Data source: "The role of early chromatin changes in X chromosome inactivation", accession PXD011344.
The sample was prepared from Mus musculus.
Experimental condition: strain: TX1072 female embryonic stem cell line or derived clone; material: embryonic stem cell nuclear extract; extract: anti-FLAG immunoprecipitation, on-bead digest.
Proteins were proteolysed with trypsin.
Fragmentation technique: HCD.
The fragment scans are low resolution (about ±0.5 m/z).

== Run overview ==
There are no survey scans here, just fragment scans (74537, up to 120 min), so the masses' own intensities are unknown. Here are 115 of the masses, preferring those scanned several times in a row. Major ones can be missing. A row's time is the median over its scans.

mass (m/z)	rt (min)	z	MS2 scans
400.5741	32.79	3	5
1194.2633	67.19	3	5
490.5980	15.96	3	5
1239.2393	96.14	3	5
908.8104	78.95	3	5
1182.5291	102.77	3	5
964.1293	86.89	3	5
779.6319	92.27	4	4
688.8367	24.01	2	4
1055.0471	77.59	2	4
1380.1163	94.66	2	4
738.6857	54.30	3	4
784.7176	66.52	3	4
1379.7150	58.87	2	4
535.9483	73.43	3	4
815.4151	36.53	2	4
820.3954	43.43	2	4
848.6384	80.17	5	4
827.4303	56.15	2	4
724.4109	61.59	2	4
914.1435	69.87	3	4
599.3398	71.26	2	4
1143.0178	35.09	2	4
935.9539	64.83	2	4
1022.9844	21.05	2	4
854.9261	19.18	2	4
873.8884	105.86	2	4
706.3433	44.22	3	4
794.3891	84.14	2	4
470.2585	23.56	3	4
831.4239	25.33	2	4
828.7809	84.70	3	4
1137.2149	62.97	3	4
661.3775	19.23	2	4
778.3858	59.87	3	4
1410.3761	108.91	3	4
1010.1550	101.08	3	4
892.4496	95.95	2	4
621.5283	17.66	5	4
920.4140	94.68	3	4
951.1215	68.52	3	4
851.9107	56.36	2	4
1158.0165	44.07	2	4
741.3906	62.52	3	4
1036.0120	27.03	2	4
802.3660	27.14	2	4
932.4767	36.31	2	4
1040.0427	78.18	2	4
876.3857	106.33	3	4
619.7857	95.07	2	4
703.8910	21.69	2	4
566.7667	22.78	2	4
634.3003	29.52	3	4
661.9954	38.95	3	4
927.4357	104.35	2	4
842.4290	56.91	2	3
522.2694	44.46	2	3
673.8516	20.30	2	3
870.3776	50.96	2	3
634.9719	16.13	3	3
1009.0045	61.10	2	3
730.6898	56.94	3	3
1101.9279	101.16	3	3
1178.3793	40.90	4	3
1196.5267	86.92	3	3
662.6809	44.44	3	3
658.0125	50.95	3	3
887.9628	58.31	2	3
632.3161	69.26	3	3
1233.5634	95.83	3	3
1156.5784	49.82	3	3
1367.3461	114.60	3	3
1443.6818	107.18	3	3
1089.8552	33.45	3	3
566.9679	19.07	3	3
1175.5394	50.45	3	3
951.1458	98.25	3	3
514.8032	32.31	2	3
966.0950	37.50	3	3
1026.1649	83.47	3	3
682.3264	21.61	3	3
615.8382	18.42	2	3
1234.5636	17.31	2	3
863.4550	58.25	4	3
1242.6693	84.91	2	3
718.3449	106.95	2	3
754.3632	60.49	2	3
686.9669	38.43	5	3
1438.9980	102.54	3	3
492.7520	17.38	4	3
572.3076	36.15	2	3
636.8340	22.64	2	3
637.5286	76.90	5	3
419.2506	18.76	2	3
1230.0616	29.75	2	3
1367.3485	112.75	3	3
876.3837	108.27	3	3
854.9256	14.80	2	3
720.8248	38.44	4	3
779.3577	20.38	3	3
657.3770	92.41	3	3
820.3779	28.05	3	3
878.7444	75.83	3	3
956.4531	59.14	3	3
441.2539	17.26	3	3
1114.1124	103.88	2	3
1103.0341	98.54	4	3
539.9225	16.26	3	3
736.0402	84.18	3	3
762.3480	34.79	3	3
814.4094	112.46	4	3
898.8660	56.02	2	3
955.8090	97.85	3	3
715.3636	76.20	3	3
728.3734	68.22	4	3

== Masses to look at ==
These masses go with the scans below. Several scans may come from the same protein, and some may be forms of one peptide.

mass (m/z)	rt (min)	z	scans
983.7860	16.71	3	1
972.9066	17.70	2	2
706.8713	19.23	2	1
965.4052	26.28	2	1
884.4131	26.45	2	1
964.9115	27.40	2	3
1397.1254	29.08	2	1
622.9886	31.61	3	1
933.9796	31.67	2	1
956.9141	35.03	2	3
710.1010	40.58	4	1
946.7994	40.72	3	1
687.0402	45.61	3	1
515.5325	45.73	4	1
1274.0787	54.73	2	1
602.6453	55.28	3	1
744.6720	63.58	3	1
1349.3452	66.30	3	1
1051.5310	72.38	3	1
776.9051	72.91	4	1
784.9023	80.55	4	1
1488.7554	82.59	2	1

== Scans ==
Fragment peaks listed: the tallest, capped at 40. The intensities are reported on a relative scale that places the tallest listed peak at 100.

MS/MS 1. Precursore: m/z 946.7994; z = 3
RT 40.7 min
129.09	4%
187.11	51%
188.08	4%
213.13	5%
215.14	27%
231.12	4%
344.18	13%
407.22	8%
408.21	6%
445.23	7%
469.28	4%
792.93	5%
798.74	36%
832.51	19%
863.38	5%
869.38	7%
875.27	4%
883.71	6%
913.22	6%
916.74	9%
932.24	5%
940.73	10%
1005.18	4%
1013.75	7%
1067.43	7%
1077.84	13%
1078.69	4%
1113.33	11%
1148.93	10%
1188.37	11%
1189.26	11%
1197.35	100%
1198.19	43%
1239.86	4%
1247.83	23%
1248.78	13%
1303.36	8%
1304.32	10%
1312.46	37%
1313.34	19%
Labelled peaks:
- y4, 469.28
- y14(2+), 883.71
- y16(2+) +ME, 1013.75
- y17(2+) +Q, 1077.84
- y18(2+) +A, 1113.33
- y19(2+) +A, 1148.93
- y20(2+) +P, 1197.35
- y20(3+), 798.74
- y21(2+) +T, 1247.83
- y21(3+), 832.51
- y22(2+) +E, 1312.46
- b2 +TL, 215.14
- b3 +E, 344.18
- b4 +T, 445.23
- y1-H2O, 129.09
- y20-H2O(2+), 1188.37
- y22-H2O(2+), 1303.36
- a2, 187.11
- prec-H2O(3+), 940.73
Best hit: TLETPAAQMEGFLNRKHEWEAHNK at M+1 (0.85)
Source protein: Spectrin beta chain, non-erythrocytic 1 (Sptbn1, Q62261)

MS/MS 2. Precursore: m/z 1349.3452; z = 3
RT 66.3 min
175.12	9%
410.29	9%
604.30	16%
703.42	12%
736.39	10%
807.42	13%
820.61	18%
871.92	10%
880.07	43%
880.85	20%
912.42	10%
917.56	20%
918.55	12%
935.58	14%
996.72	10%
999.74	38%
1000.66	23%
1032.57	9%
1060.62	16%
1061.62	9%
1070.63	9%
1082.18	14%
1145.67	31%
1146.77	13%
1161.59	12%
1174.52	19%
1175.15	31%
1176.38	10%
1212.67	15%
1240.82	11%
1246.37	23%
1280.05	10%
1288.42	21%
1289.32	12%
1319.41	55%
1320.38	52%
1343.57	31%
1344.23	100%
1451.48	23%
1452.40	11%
Labelled peaks:
- y1 +R, 175.12
- y5, 604.30
- y6 +V, 703.42
- y8 +TI, 917.56
- y10 +ED, 1161.59
- y18(2+), 996.72
- y20(2+) +GN, 1082.18
- y22(2+) +SV, 1175.15
- y24(2+) +PE, 1288.42
- y27(2+) +PQT, 1451.48
- y33(3+), 1174.52
- y34(3+) +N, 1212.67
- y35(3+) +T, 1246.37
- b6, 736.39
- b7 +A, 807.42
- b8 +K, 935.58
- b10 +PI, 1145.67
- b23-H2O(2+), 1240.82
- y9 or b9, 1032.57
- prec-H2O(3+), 1343.57
- y8 M+1, 918.55
- b10 M+1, 1146.77
Best hit: FYTNPIAKPIPQTPESVGNKNNSSSNVEDTIVALNMR (0.90)
Source protein: Nuclear pore complex protein Nup98-Nup96 (Nup98, Q6PFD9)

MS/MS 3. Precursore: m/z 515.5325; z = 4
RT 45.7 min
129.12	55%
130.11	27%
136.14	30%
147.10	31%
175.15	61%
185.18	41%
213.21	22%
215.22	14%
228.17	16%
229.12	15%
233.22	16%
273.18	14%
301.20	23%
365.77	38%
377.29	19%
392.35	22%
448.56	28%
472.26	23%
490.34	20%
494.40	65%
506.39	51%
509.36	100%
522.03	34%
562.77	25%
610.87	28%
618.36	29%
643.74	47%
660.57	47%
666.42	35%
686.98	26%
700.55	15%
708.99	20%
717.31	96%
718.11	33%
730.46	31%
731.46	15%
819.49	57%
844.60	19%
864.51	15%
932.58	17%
Labelled peaks:
- y1 +K, 147.10
- y3 +TE, 377.29
- y4 +L, 490.34
- y5 +Q, 618.36
- y11(3+), 448.56
- b2 +HY, 301.20
- b6, 717.31
- y1-H2O, 129.12
- y4-H2O, 472.26
- a2, 273.18
- y7 or y14(2+), 844.60
- immonium Y, 136.14
- b6 M+1, 718.11
Best hit: HYASEEIKEKLLQLTEK (0.99)
Source protein: Spectrin beta chain, non-erythrocytic 1 (Sptbn1, Q62261)

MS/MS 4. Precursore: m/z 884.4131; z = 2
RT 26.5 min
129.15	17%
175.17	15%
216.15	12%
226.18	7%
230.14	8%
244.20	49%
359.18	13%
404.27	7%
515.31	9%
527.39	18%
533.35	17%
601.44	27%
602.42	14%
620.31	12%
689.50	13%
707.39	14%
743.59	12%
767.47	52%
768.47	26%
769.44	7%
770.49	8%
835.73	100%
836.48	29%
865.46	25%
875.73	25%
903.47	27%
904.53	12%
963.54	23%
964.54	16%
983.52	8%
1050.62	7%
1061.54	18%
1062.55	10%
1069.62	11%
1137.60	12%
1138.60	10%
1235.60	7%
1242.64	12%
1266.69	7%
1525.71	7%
Labelled peaks:
- y1 +R, 175.17
- y5, 601.44
- y7 +PS[Phospho], 865.46
- y8 +V, 964.54
- y9 +P, 1061.54
- y11 +SS, 1235.60
- b4, 404.27
- b5 +E, 533.35
- b6 +S, 620.31
- b7 +S, 707.39
- b9 +PV, 903.47
- y7-H3PO4, 767.47
- y9-H3PO4, 963.54
- y10-H3PO4, 1050.62
- y11-H3PO4, 1137.60
- y12-H3PO4, 1266.69
- b5-H2O, 515.31
- b7-H2O, 689.50
- b10-NH3, 983.52
- b11-H3PO4, 1069.62
- prec-H3PO4(2+), 835.73
- prec-H2O(2+), 875.73
- b9 M+1, 904.53
- y9 M+1, 1062.55
- y11-H3PO4 M+1, 1138.60
Best hit: TSSKESSPVPS[Phospho]PTLDR (0.95)
Source protein: Spectrin beta chain, non-erythrocytic 1 (Sptbn1, Q62261)

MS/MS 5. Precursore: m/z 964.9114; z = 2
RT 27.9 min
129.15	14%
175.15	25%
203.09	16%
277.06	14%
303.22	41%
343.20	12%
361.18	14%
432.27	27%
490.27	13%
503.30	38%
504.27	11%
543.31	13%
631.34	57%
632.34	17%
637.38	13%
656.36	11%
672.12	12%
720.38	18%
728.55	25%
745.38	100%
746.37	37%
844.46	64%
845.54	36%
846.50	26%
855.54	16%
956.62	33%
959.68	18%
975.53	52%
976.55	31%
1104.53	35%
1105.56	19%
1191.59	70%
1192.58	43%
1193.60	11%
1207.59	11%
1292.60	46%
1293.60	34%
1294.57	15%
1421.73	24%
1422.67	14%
Labelled peaks:
- y2 +QR, 303.22
- y3 +E, 432.27
- y4 +A, 503.30
- y6 +GA, 631.34
- y7 +N, 745.38
- y8 +V, 844.46
- y9 +M, 975.53
- y10 +E, 1104.53
- y11 +S, 1191.59
- y12 +T, 1292.60
- y13 +E, 1421.73
- b2 +MA, 203.09
- b4 +GT, 361.18
- b6 +M[Oxidation]E, 637.38
- b4-H2O, 343.20
- b5-H2O, 490.27
- b7-H2O, 720.38
- y1 or a2, 175.15
- y4 M+1, 504.27
- y6 M+1, 632.34
- y7 M+1, 746.37
- y8 M+1, 845.54
- y9 M+1, 976.55
- y10 M+1, 1105.56
- y11 M+1, 1192.58
- y12 M+1, 1293.60
- y13 M+1, 1422.67
Best hit: MAGTM[Oxidation]ETSEMVNGAAEQR (0.99)
Source protein: Spectrin beta chain, non-erythrocytic 1 (Sptbn1, Q62261)

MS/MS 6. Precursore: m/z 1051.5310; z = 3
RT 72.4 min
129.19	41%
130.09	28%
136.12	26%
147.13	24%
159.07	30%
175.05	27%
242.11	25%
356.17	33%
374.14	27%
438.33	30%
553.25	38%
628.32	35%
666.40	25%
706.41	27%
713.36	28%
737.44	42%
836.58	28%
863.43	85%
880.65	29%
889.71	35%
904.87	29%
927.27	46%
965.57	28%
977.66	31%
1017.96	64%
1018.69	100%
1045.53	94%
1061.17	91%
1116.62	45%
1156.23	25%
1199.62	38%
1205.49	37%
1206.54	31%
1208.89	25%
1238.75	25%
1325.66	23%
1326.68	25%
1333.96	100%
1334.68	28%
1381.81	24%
Labelled peaks:
- y1 +K, 147.13
- y3 +YK, 438.33
- y4 +D, 553.25
- y5 +L, 666.40
- y6 +A, 737.44
- y7 +V, 836.58
- y8 +E, 965.57
- y9 +C[Trioxidation], 1116.62
- y17(2+), 977.66
- y23(2+), 1333.96
- y23(3+), 889.71
- b2 +SA, 159.07
- b5 +ASG, 374.14
- b12, 1199.62
- b23(2+), 1208.89
- y1-H2O, 129.19
- b5-H2O, 356.17
- b18(2+) or y24(3+), 927.27
- prec-H2O(3+), 1045.53
- immonium Y, 136.12
Best hit: SAASGIPYHSEVPVSLKEAIC[Trioxidation]EVALDYKK (0.40)
Source protein: Spectrin beta chain, non-erythrocytic 1 (Sptbn1, Q62261), if the peptide is right

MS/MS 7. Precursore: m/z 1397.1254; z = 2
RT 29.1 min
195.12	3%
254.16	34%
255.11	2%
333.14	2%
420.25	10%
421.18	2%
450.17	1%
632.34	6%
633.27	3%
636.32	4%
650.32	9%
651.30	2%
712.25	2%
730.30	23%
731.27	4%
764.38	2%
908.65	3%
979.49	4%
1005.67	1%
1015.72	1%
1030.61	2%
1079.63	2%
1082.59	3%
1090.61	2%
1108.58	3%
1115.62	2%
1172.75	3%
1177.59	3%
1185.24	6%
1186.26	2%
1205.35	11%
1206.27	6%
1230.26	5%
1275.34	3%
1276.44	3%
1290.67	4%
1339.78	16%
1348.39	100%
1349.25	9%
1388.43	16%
Labelled peaks: no assignments
Best hit: unidentified

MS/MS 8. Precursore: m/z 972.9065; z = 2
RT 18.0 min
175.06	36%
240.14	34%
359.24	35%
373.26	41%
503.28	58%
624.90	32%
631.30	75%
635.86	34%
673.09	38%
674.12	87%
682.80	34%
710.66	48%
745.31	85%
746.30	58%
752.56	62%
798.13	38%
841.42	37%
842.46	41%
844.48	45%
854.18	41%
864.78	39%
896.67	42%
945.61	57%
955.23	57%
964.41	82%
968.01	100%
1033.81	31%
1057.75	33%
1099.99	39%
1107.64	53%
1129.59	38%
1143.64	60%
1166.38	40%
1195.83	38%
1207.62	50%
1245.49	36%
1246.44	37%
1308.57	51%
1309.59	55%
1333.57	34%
Relative to scan 5, the neutral mass is about 15.99 Da heavier. Recurring here: that scan's y4, y6, y7 and y8. Moved by the same mass: scan 5's y11 to 1207.62, y12 to 1308.57.
Labelled peaks:
- y1 +R, 175.06
- y4 +AEQ, 503.28
- y6 +GA, 631.30
- y7 +N, 745.31
- y8 +V, 844.48
- y11 +SEM[Oxidation], 1207.62
- y12 +T, 1308.57
Best hit: M[Oxidation]AGTMETSEM[Oxidation]VNGAAEQR (0.55) or MAGTM[Oxidation]ETSEM[Oxidation]VNGAAEQR (0.35)
Too few site-determining ions to place the modification firmly.
Source protein: Spectrin beta chain, non-erythrocytic 1 (Sptbn1, Q62261)

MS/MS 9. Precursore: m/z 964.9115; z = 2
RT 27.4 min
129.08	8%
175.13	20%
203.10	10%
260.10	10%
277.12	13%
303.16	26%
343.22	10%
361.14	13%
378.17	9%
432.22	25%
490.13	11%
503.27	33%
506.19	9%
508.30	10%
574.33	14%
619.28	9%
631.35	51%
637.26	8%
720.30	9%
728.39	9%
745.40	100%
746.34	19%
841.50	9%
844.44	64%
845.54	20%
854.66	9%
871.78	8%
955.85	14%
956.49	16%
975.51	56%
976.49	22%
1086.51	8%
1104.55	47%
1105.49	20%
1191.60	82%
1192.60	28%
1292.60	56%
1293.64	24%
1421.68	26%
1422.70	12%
The same precursor as scan 5. The peaks in common include that scan's y6, y7, y8, y9, y10, y11, y12 and y13.
Labelled peaks:
- y2 +QR, 303.16
- y3 +E, 432.22
- y4 +A, 503.27
- y5 +A, 574.33
- y6 +G, 631.35
- y7 +N, 745.40
- y8 +V, 844.44
- y9 +M, 975.51
- y10 +E, 1104.55
- y11 +S, 1191.60
- y12 +T, 1292.60
- y13 +E, 1421.68
- b2 +MA, 203.10
- b3 +G, 260.10
- b4 +T, 361.14
- b5 +M[Oxidation], 508.30
- b6 +E, 637.26
- y7-NH3, 728.39
- y10-H2O, 1086.51
- b4-H2O, 343.22
- b5-H2O, 490.13
- b6-H2O, 619.28
- b7-H2O, 720.30
- y1 or a2, 175.13
- prec-H2O(2+), 955.85
- y7 M+1, 746.34
- y8 M+1, 845.54
- y9 M+1, 976.49
- y10 M+1, 1105.49
- y11 M+1, 1192.60
- y12 M+1, 1293.64
- y13 M+1, 1422.70
Best hit: MAGTM[Oxidation]ETSEMVNGAAEQR (0.99)
Source protein: Spectrin beta chain, non-erythrocytic 1 (Sptbn1, Q62261)

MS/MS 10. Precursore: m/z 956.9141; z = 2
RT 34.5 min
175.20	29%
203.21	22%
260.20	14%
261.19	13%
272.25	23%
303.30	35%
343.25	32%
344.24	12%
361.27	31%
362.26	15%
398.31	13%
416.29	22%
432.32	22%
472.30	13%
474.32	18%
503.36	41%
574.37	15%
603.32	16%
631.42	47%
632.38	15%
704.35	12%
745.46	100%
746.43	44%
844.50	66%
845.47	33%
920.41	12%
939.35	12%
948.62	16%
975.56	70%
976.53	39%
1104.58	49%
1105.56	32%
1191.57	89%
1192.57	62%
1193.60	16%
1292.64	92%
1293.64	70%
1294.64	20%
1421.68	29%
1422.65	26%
Relative to scan 5, the neutral mass is about 15.99 Da lighter. Recurring here: scan 5's y6, y7, y8, y9, y10, y11, y12 and y13.
Labelled peaks:
- y2 +QR, 303.30
- y3 +E, 432.32
- y4 +A, 503.36
- y5 +A, 574.37
- y6 +G, 631.42
- y7 +N, 745.46
- y8 +V, 844.50
- y9 +M, 975.56
- y10 +E, 1104.58
- y11 +S, 1191.57
- y12 +T, 1292.64
- y13 +E, 1421.68
- b2 +MA, 203.21
- b3 +G, 260.20
- b4 +T, 361.27
- b4-H2O, 343.25
- b5-H2O, 474.32
- b6-H2O, 603.32
- b7-H2O, 704.35
- b9-H2O, 920.41
- y1 or a2, 175.20
- y6 M+1, 632.38
- y7 M+1, 746.43
- y8 M+1, 845.47
- y9 M+1, 976.53
- y10 M+1, 1105.56
- y11 M+1, 1192.57
- y12 M+1, 1293.64
- y13 M+1, 1422.65
Best hit: MAGTMETSEMVNGAAEQR (0.99)
Source protein: Spectrin beta chain, non-erythrocytic 1 (Sptbn1, Q62261)

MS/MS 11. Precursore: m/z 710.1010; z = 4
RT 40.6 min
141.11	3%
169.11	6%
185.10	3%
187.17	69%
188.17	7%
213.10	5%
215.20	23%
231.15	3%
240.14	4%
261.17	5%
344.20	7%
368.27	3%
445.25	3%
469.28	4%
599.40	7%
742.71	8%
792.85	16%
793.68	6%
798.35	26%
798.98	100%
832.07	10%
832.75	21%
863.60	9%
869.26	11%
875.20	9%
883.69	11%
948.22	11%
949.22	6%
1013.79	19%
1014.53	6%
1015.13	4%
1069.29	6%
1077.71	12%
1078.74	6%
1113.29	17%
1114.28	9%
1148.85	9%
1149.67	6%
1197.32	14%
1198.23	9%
Labelled peaks:
- y2 +NK, 261.17
- y4 +AH, 469.28
- y14(2+), 883.69
- y15(2+) +E, 948.22
- y16(2+) +M, 1013.79
- y17(2+) +Q, 1077.71
- y18(2+) +A, 1113.29
- y18(3+), 742.71
- y19(2+) +A, 1148.85
- y20(2+) +P, 1197.32
- y20(3+), 798.35
- y21(3+) +T, 832.07
- b2 +TL, 215.20
- b3 +E, 344.20
- b4 +T, 445.25
- y22-H2O(3+), 869.26
- a2, 187.17
- y22(3+) or y14-NH3(2+), 875.20
Best hit: TLETPAAQMEGFLNRKHEWEAHNK (0.90)
Source protein: Spectrin beta chain, non-erythrocytic 1 (Sptbn1, Q62261)

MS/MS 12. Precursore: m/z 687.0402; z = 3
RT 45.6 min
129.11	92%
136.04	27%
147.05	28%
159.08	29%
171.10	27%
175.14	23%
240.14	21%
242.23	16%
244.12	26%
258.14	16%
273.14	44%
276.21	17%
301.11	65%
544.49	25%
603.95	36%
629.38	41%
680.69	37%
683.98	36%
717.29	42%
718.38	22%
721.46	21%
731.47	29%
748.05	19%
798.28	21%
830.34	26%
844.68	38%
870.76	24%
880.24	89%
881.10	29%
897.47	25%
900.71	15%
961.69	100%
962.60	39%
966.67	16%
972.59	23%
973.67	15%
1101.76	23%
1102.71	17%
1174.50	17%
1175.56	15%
Same neutral mass as scan 3, in a different charge state and at about the same time. Shared peaks include scan 3's b2, b6 and y1.
Labelled peaks:
- y1 +K, 147.05
- y2 +E, 276.21
- y6, 731.47
- y8 +KL, 972.59
- y9 +E, 1101.76
- y14(2+), 844.68
- y15(2+) +A, 880.24
- y16(2+) +Y, 961.69
- b2 +HY, 301.11
- b6, 717.29
- b7 +I, 830.34
- b9(2+) +KE, 544.49
- b12(2+) +KLL, 721.46
- y1-H2O, 129.11
- y2-H2O, 258.14
- a2, 273.14
- immonium Y, 136.04
- b6 M+1, 718.38
- y8 M+1, 973.67
- y9 M+1, 1102.71
Best hit: HYASEEIKEKLLQLTEK (0.99)
Source protein: Spectrin beta chain, non-erythrocytic 1 (Sptbn1, Q62261)

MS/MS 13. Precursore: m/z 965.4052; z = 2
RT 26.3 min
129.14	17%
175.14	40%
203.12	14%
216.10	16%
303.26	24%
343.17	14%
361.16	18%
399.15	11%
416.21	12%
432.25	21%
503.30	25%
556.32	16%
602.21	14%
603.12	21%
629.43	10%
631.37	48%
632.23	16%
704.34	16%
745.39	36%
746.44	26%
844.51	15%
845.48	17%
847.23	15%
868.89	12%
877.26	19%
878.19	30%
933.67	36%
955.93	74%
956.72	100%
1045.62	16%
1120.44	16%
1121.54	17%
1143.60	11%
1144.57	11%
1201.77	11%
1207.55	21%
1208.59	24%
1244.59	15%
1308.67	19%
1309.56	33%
Relative to scan 9, the neutral mass is about 0.99 Da heavier. Recurring here: scan 9's b2, b4, y2, y3, y4 and y6.
Labelled peaks:
- y2 +QR, 303.26
- y3 +E, 432.25
- y4 +A, 503.30
- y6 +GA, 631.37
- y8 +VN[Deamidated], 845.48
- y10 +EM[Oxidation], 1121.54
- y11 +S, 1208.59
- y12 +T, 1309.56
- b2 +MA, 203.12
- b4 +GT, 361.16
- y5-H2O, 556.32
- b4-H2O, 343.17
- b7-H2O, 704.34
- y1 or a2, 175.14
- prec-H2O(2+), 956.72
- y6 M+1, 632.23
Best hit: MAGTMETSEM[Oxidation]VN[Deamidated]GAAEQR (0.85)
Source protein: Spectrin beta chain, non-erythrocytic 1 (Sptbn1, Q62261)

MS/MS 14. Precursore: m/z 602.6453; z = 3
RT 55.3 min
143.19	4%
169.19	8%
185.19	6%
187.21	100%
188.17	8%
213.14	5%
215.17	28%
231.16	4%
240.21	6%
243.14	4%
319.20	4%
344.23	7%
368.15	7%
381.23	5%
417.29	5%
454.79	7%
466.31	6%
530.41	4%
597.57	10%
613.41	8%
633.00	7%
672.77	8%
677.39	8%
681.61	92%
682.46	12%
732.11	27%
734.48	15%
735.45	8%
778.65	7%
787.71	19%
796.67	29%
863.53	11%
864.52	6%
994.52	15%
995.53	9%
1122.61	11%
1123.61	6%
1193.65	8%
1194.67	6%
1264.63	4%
Against scan 11, this peptide measures about 1031.46 Da lighter. Recurring here: scan 11's b2 and b3. Shifted by that mass, divided by the ion's charge: that scan's y18(2+) to 597.57 (y10(2+) here), y19(2+) to 633.00 (y11(2+) here), y20(2+) to 681.61 (y12(2+) here), y20(3+) to 454.79 (y12(3+) here).
Labelled peaks:
- y3 +NRK, 417.29
- y4 +L, 530.41
- y5 +F, 677.39
- y6 +G, 734.48
- y7 +E, 863.53
- y8 +M, 994.52
- y9 +Q, 1122.61
- y10 +A, 1193.65
- y10(2+), 597.57
- y11 +A, 1264.63
- y11(2+), 633.00
- y12(2+) +P, 681.61
- y12(3+), 454.79
- y13(2+) +T, 732.11
- y14(2+) +E, 796.67
- b2 +TL, 215.17
- b3 +E, 344.23
- b6 +TPA, 613.41
- y14-H2O(2+), 787.71
- a2, 187.21
- y6 M+1, 735.45
- y7 M+1, 864.52
- y8 M+1, 995.53
- y9 M+1, 1123.61
- y10 M+1, 1194.67
Best hit: TLETPAAQMEGFLNRK (0.99)
Source protein: Spectrin beta chain, non-erythrocytic 1 (Sptbn1, Q62261)

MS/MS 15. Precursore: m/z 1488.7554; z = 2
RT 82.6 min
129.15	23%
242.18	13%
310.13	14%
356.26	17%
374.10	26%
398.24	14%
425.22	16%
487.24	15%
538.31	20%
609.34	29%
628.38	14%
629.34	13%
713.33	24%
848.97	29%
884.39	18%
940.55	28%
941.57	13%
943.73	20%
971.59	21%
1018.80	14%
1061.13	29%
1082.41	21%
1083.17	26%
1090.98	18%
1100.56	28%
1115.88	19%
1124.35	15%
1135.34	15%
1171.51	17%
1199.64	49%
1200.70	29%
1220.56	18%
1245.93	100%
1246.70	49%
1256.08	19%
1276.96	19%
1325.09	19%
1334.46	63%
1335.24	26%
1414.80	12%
Labelled peaks:
- y2 +YK, 310.13
- y3 +D, 425.22
- y4 +L, 538.31
- y5 +A, 609.34
- y8 +CEV, 940.55
- y20(2+), 1115.88
- y22(2+) +PY, 1245.93
- b5, 374.10
- b6 +I, 487.24
- b9 +PYH, 884.39
- b10 +S, 971.59
- b11 +E, 1100.56
- b12 +V, 1199.64
- b22(2+), 1135.34
- b25(2+) +VAL, 1276.96
- b26(2+) +D, 1334.46
- y1-H2O, 129.15
- b5-H2O, 356.26
- b11-H2O, 1082.41
- a12, 1171.51
- y8 M+1, 941.57
- b12 M+1, 1200.70
Best hit: SAASGIPYHSEVPVSLKEAICEVALDYK (0.99)
Source protein: Spectrin beta chain, non-erythrocytic 1 (Sptbn1, Q62261)

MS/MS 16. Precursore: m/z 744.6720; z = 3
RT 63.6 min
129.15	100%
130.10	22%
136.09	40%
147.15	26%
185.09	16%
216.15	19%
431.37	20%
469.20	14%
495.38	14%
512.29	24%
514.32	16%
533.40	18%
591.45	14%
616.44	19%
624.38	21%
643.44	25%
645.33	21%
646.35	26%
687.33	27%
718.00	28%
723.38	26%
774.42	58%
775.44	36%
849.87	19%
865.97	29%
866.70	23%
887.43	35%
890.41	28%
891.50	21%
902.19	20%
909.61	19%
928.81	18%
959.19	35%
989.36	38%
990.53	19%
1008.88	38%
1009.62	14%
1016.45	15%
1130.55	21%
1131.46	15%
Labelled peaks:
- y1 +K, 147.15
- y4 +GFY, 514.32
- y5 +M, 645.33
- y6 +E, 774.42
- y8 +NQ, 1016.45
- y9 +N, 1130.55
- y12(2+) +CVI, 723.38
- b5, 624.38
- b7 +YC, 890.41
- b8 +V, 989.36
- b8(2+), 495.38
- y1-H2O, 129.15
- immonium Y, 136.09
- y6 M+1, 775.44
- b8 M+1, 990.53
- y9 M+1, 1131.46
Best hit: SWHNVYCVINNQEMGFYK (0.99)
Source protein: Spectrin beta chain, non-erythrocytic 1 (Sptbn1, Q62261)

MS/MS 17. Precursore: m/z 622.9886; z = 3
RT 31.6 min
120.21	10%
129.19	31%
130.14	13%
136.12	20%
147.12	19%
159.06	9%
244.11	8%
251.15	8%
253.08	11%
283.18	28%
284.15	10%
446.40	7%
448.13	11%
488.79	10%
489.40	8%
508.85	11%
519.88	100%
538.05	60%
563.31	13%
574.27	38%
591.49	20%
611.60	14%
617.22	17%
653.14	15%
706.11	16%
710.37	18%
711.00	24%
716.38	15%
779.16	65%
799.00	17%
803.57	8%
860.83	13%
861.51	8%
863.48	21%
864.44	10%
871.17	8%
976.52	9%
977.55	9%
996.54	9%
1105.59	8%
Labelled peaks:
- y1 +K, 147.12
- y6, 716.38
- y7 +F, 863.48
- y8 +I, 976.52
- y8(2+), 488.79
- y9 +E, 1105.59
- y11(2+) +AK, 653.14
- y12(2+) +D, 710.37
- y13(2+) +H, 779.16
- y13(3+), 519.88
- b3 +FYH, 448.13
- b4 +D, 563.31
- b7(2+) +AKE, 446.40
- b13(2+), 803.57
- y1-H2O, 129.19
- y2-H2O, 244.11
- a2, 283.18
- y14(3+) or b14(3+), 574.27
- b14(2+) or y14(2+), 860.83
- immonium Y, 136.12
- y7 M+1, 864.44
Best hit: FYHDAKEIFGRIQDK (0.99)
Source protein: Spectrin beta chain, non-erythrocytic 1 (Sptbn1, Q62261)

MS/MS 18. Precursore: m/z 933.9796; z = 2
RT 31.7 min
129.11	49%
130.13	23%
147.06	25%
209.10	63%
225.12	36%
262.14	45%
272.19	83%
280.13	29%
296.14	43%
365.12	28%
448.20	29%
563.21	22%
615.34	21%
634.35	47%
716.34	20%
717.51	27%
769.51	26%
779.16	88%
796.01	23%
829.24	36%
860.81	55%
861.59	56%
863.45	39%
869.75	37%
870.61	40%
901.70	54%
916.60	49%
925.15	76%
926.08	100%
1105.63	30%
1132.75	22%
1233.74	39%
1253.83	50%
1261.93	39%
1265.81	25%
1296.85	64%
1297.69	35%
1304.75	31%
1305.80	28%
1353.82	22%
Same neutral mass as scan 17, in a different charge state and at about the same time. Recurring here: scan 17's b3, b4, y1, y6, y7, y9 and y13(2+).
Labelled peaks:
- y1 +K, 147.06
- y2 +D, 262.14
- y6, 716.34
- y7 +F, 863.45
- y9 +EI, 1105.63
- y10 +K, 1233.74
- y11 +A, 1304.75
- y13(2+) +HD, 779.16
- b3 +FYH, 448.20
- b4 +D, 563.21
- b5 +A, 634.35
- y1-H2O, 129.11
- y14(2+) or b14(2+), 860.81
- prec-H2O(2+), 925.15
- y11 M+1, 1305.80
Best hit: FYHDAKEIFGRIQDK (0.99)
Source protein: Spectrin beta chain, non-erythrocytic 1 (Sptbn1, Q62261)

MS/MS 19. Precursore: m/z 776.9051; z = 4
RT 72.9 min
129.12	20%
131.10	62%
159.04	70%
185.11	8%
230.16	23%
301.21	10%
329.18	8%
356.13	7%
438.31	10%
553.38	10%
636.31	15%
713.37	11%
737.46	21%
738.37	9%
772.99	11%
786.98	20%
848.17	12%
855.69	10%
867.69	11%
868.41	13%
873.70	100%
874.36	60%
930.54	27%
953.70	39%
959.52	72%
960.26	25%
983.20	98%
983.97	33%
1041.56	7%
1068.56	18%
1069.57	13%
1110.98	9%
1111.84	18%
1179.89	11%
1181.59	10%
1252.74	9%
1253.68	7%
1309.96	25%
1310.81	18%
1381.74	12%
Against scan 15, the neutral mass is about 128.10 Da heavier. Moved by the same mass, divided by the ion's charge: that scan's y2 to 438.31 (y3 here), y3 to 553.38 (y4 here), y5 to 737.46 (y6 here), y8 to 1068.56 (y9 here), y20(2+) to 1179.89 (y21(2+) here).
Labelled peaks:
- y3 +YKK, 438.31
- y4 +D, 553.38
- y6 +AL, 737.46
- y9 +CEV, 1068.56
- y11 +AI, 1252.74
- y12 +E, 1381.74
- y15(2+) +SLK, 855.69
- y17(2+) +PV, 953.70
- y20(2+) +SEV, 1110.98
- y21(2+) +H, 1179.89
- y21(3+), 786.98
- y23(2+) +PY, 1309.96
- y23(3+), 873.70
- y25(3+) +GI, 930.54
- y26(3+) +S, 959.52
- y27(3+) +A, 983.20
- b2 +SA, 159.04
- b3 +A, 230.16
- y1-H2O, 129.12
- b5-H2O, 356.13
- a2, 131.10
- y17(3+) or b19-H2O(3+), 636.31
- y10 or b12-H2O, 1181.59
- y6 M+1, 738.37
- y9 M+1, 1069.57
- y11 M+1, 1253.68
Best hit: SAASGIPYHSEVPVSLKEAICEVALDYKK (0.99)
Source protein: Spectrin beta chain, non-erythrocytic 1 (Sptbn1, Q62261)

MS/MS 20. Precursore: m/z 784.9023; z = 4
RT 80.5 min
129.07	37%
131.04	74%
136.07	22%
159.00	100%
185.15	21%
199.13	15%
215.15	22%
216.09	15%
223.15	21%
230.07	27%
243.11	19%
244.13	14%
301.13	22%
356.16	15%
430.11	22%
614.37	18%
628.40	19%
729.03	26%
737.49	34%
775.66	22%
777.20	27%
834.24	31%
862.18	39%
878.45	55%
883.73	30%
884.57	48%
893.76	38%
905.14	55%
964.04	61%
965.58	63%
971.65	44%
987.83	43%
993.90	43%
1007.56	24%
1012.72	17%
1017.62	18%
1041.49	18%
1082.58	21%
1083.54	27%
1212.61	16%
Labelled peaks: no assignments
Best hit: no peptide assigned

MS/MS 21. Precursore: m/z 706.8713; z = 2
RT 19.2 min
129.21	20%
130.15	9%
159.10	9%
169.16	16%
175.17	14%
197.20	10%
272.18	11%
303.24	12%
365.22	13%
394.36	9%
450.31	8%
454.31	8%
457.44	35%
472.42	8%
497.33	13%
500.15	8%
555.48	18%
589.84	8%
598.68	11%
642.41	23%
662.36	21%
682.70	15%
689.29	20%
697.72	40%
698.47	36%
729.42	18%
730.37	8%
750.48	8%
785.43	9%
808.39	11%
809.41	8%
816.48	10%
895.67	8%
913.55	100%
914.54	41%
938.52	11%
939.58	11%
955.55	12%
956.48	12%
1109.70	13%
Labelled peaks:
- y2 +RK, 303.24
- y6, 729.42
- y6(2+), 365.22
- y7 +S, 816.48
- y8 +P, 913.55
- y8(2+), 457.44
- y10 +PV, 1109.70
- y10(2+), 555.48
- y12(2+) +SS, 642.41
- b5, 500.15
- y1-H2O, 129.21
- y8-H2O, 895.67
- a5, 472.42
- prec-H2O(2+), 697.72
- y6 M+1, 730.37
- y8 M+1, 914.54
Best hit: ESSPVPSPTLDRK (0.99)
Source protein: Spectrin beta chain, non-erythrocytic 1 (Sptbn1, Q62261)

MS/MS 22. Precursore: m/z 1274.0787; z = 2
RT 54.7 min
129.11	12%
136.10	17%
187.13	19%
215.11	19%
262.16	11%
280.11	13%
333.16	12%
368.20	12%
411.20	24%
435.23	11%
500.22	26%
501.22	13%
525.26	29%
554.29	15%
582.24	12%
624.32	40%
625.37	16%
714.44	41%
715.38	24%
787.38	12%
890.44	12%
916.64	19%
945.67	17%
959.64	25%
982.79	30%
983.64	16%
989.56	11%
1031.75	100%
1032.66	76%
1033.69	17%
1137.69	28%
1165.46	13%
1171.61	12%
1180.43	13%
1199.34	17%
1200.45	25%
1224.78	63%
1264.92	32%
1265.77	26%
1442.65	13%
Labelled peaks:
- y3 +DAK, 333.16
- y8, 959.64
- y19(2+), 1137.69
- b3 +SWH, 411.20
- b4 +N, 525.26
- b6 +VY, 787.38
- b7 +C, 890.44
- b8 +V, 989.56
- y1-H2O, 129.11
- y12-H2O(2+), 714.44
- b12-NH3, 1442.65
- y5 or b5, 624.32
- prec-H2O(2+), 1264.92
- immonium Y, 136.10
Best hit: SWHNVYCVINN[Deamidated]QEMGFYKDAK (0.35) or SWHNVYCVIN[Deamidated]NQEMGFYKDAK (0.30) or SWHNVYCVINNQ[Deamidated]EMGFYKDAK (0.15) or SWHNVYCVINNQEMGFYKDAK at M+1 (0.05)
A deamidated peptide is hard to tell from a heavier isotope of the unmodified one.
Source protein: Spectrin beta chain, non-erythrocytic 1 (Sptbn1, Q62261)

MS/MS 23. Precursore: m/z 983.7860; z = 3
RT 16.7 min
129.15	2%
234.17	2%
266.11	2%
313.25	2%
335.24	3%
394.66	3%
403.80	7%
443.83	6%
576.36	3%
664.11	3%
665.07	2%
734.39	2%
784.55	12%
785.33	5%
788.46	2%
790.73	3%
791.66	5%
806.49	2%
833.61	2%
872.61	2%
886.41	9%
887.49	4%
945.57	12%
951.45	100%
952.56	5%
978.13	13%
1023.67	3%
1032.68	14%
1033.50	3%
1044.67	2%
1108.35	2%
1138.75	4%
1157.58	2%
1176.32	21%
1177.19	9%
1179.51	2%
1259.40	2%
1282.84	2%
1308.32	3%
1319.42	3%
Labelled peaks: no assignments
Best hit: unidentified

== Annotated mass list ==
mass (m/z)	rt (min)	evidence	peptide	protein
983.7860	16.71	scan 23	unlabelled	-
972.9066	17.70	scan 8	M[Oxidation]AGTMETSEM[Oxidation]VNGAAEQR (site uncertain)	Sptbn1
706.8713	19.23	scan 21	ESSPVPSPTLDRK	Sptbn1
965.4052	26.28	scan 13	MAGTMETSEM[Oxidation]VN[Deamidated]GAAEQR	Sptbn1
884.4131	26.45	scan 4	TSSKESSPVPS[Phospho]PTLDR	Sptbn1
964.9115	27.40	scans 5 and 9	MAGTM[Oxidation]ETSEMVNGAAEQR	Sptbn1
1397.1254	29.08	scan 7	unlabelled	-
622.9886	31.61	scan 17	FYHDAKEIFGRIQDK	Sptbn1
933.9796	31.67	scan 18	FYHDAKEIFGRIQDK	Sptbn1
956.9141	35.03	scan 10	MAGTMETSEMVNGAAEQR	Sptbn1
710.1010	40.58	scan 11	TLETPAAQMEGFLNRKHEWEAHNK	Sptbn1
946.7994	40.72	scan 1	TLETPAAQMEGFLNRKHEWEAHNK at M+1	Sptbn1
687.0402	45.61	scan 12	HYASEEIKEKLLQLTEK	Sptbn1
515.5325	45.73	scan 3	HYASEEIKEKLLQLTEK	Sptbn1
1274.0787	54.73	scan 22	SWHNVYCVINN[Deamidated]QEMGFYKDAK (uncertain)	Sptbn1
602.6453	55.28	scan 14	TLETPAAQMEGFLNRK	Sptbn1
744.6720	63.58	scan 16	SWHNVYCVINNQEMGFYK	Sptbn1
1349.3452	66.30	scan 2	FYTNPIAKPIPQTPESVGNKNNSSSNVEDTIVALNMR	Nup98
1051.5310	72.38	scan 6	SAASGIPYHSEVPVSLKEAIC[Trioxidation]EVALDYKK (only a guess)	Sptbn1, if the peptide is right
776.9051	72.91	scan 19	SAASGIPYHSEVPVSLKEAICEVALDYKK	Sptbn1
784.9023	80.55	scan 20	unlabelled	-
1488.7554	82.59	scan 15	SAASGIPYHSEVPVSLKEAICEVALDYK	Sptbn1

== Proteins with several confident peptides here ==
- Scans 1, 3, 4, 5, 8, 9, 10, 11, 12, 13, 14, 15, 16, 17, 18, 19, 21 and 22: 11 peptides of Spectrin beta chain, non-erythrocytic 1 (Sptbn1, Q62261). These scans cover residues 1810-1824, 1982-1998, 2140-2174, 2191-2214 and 2220-2269 of its 2363 residues. Scan 6 may belong here too.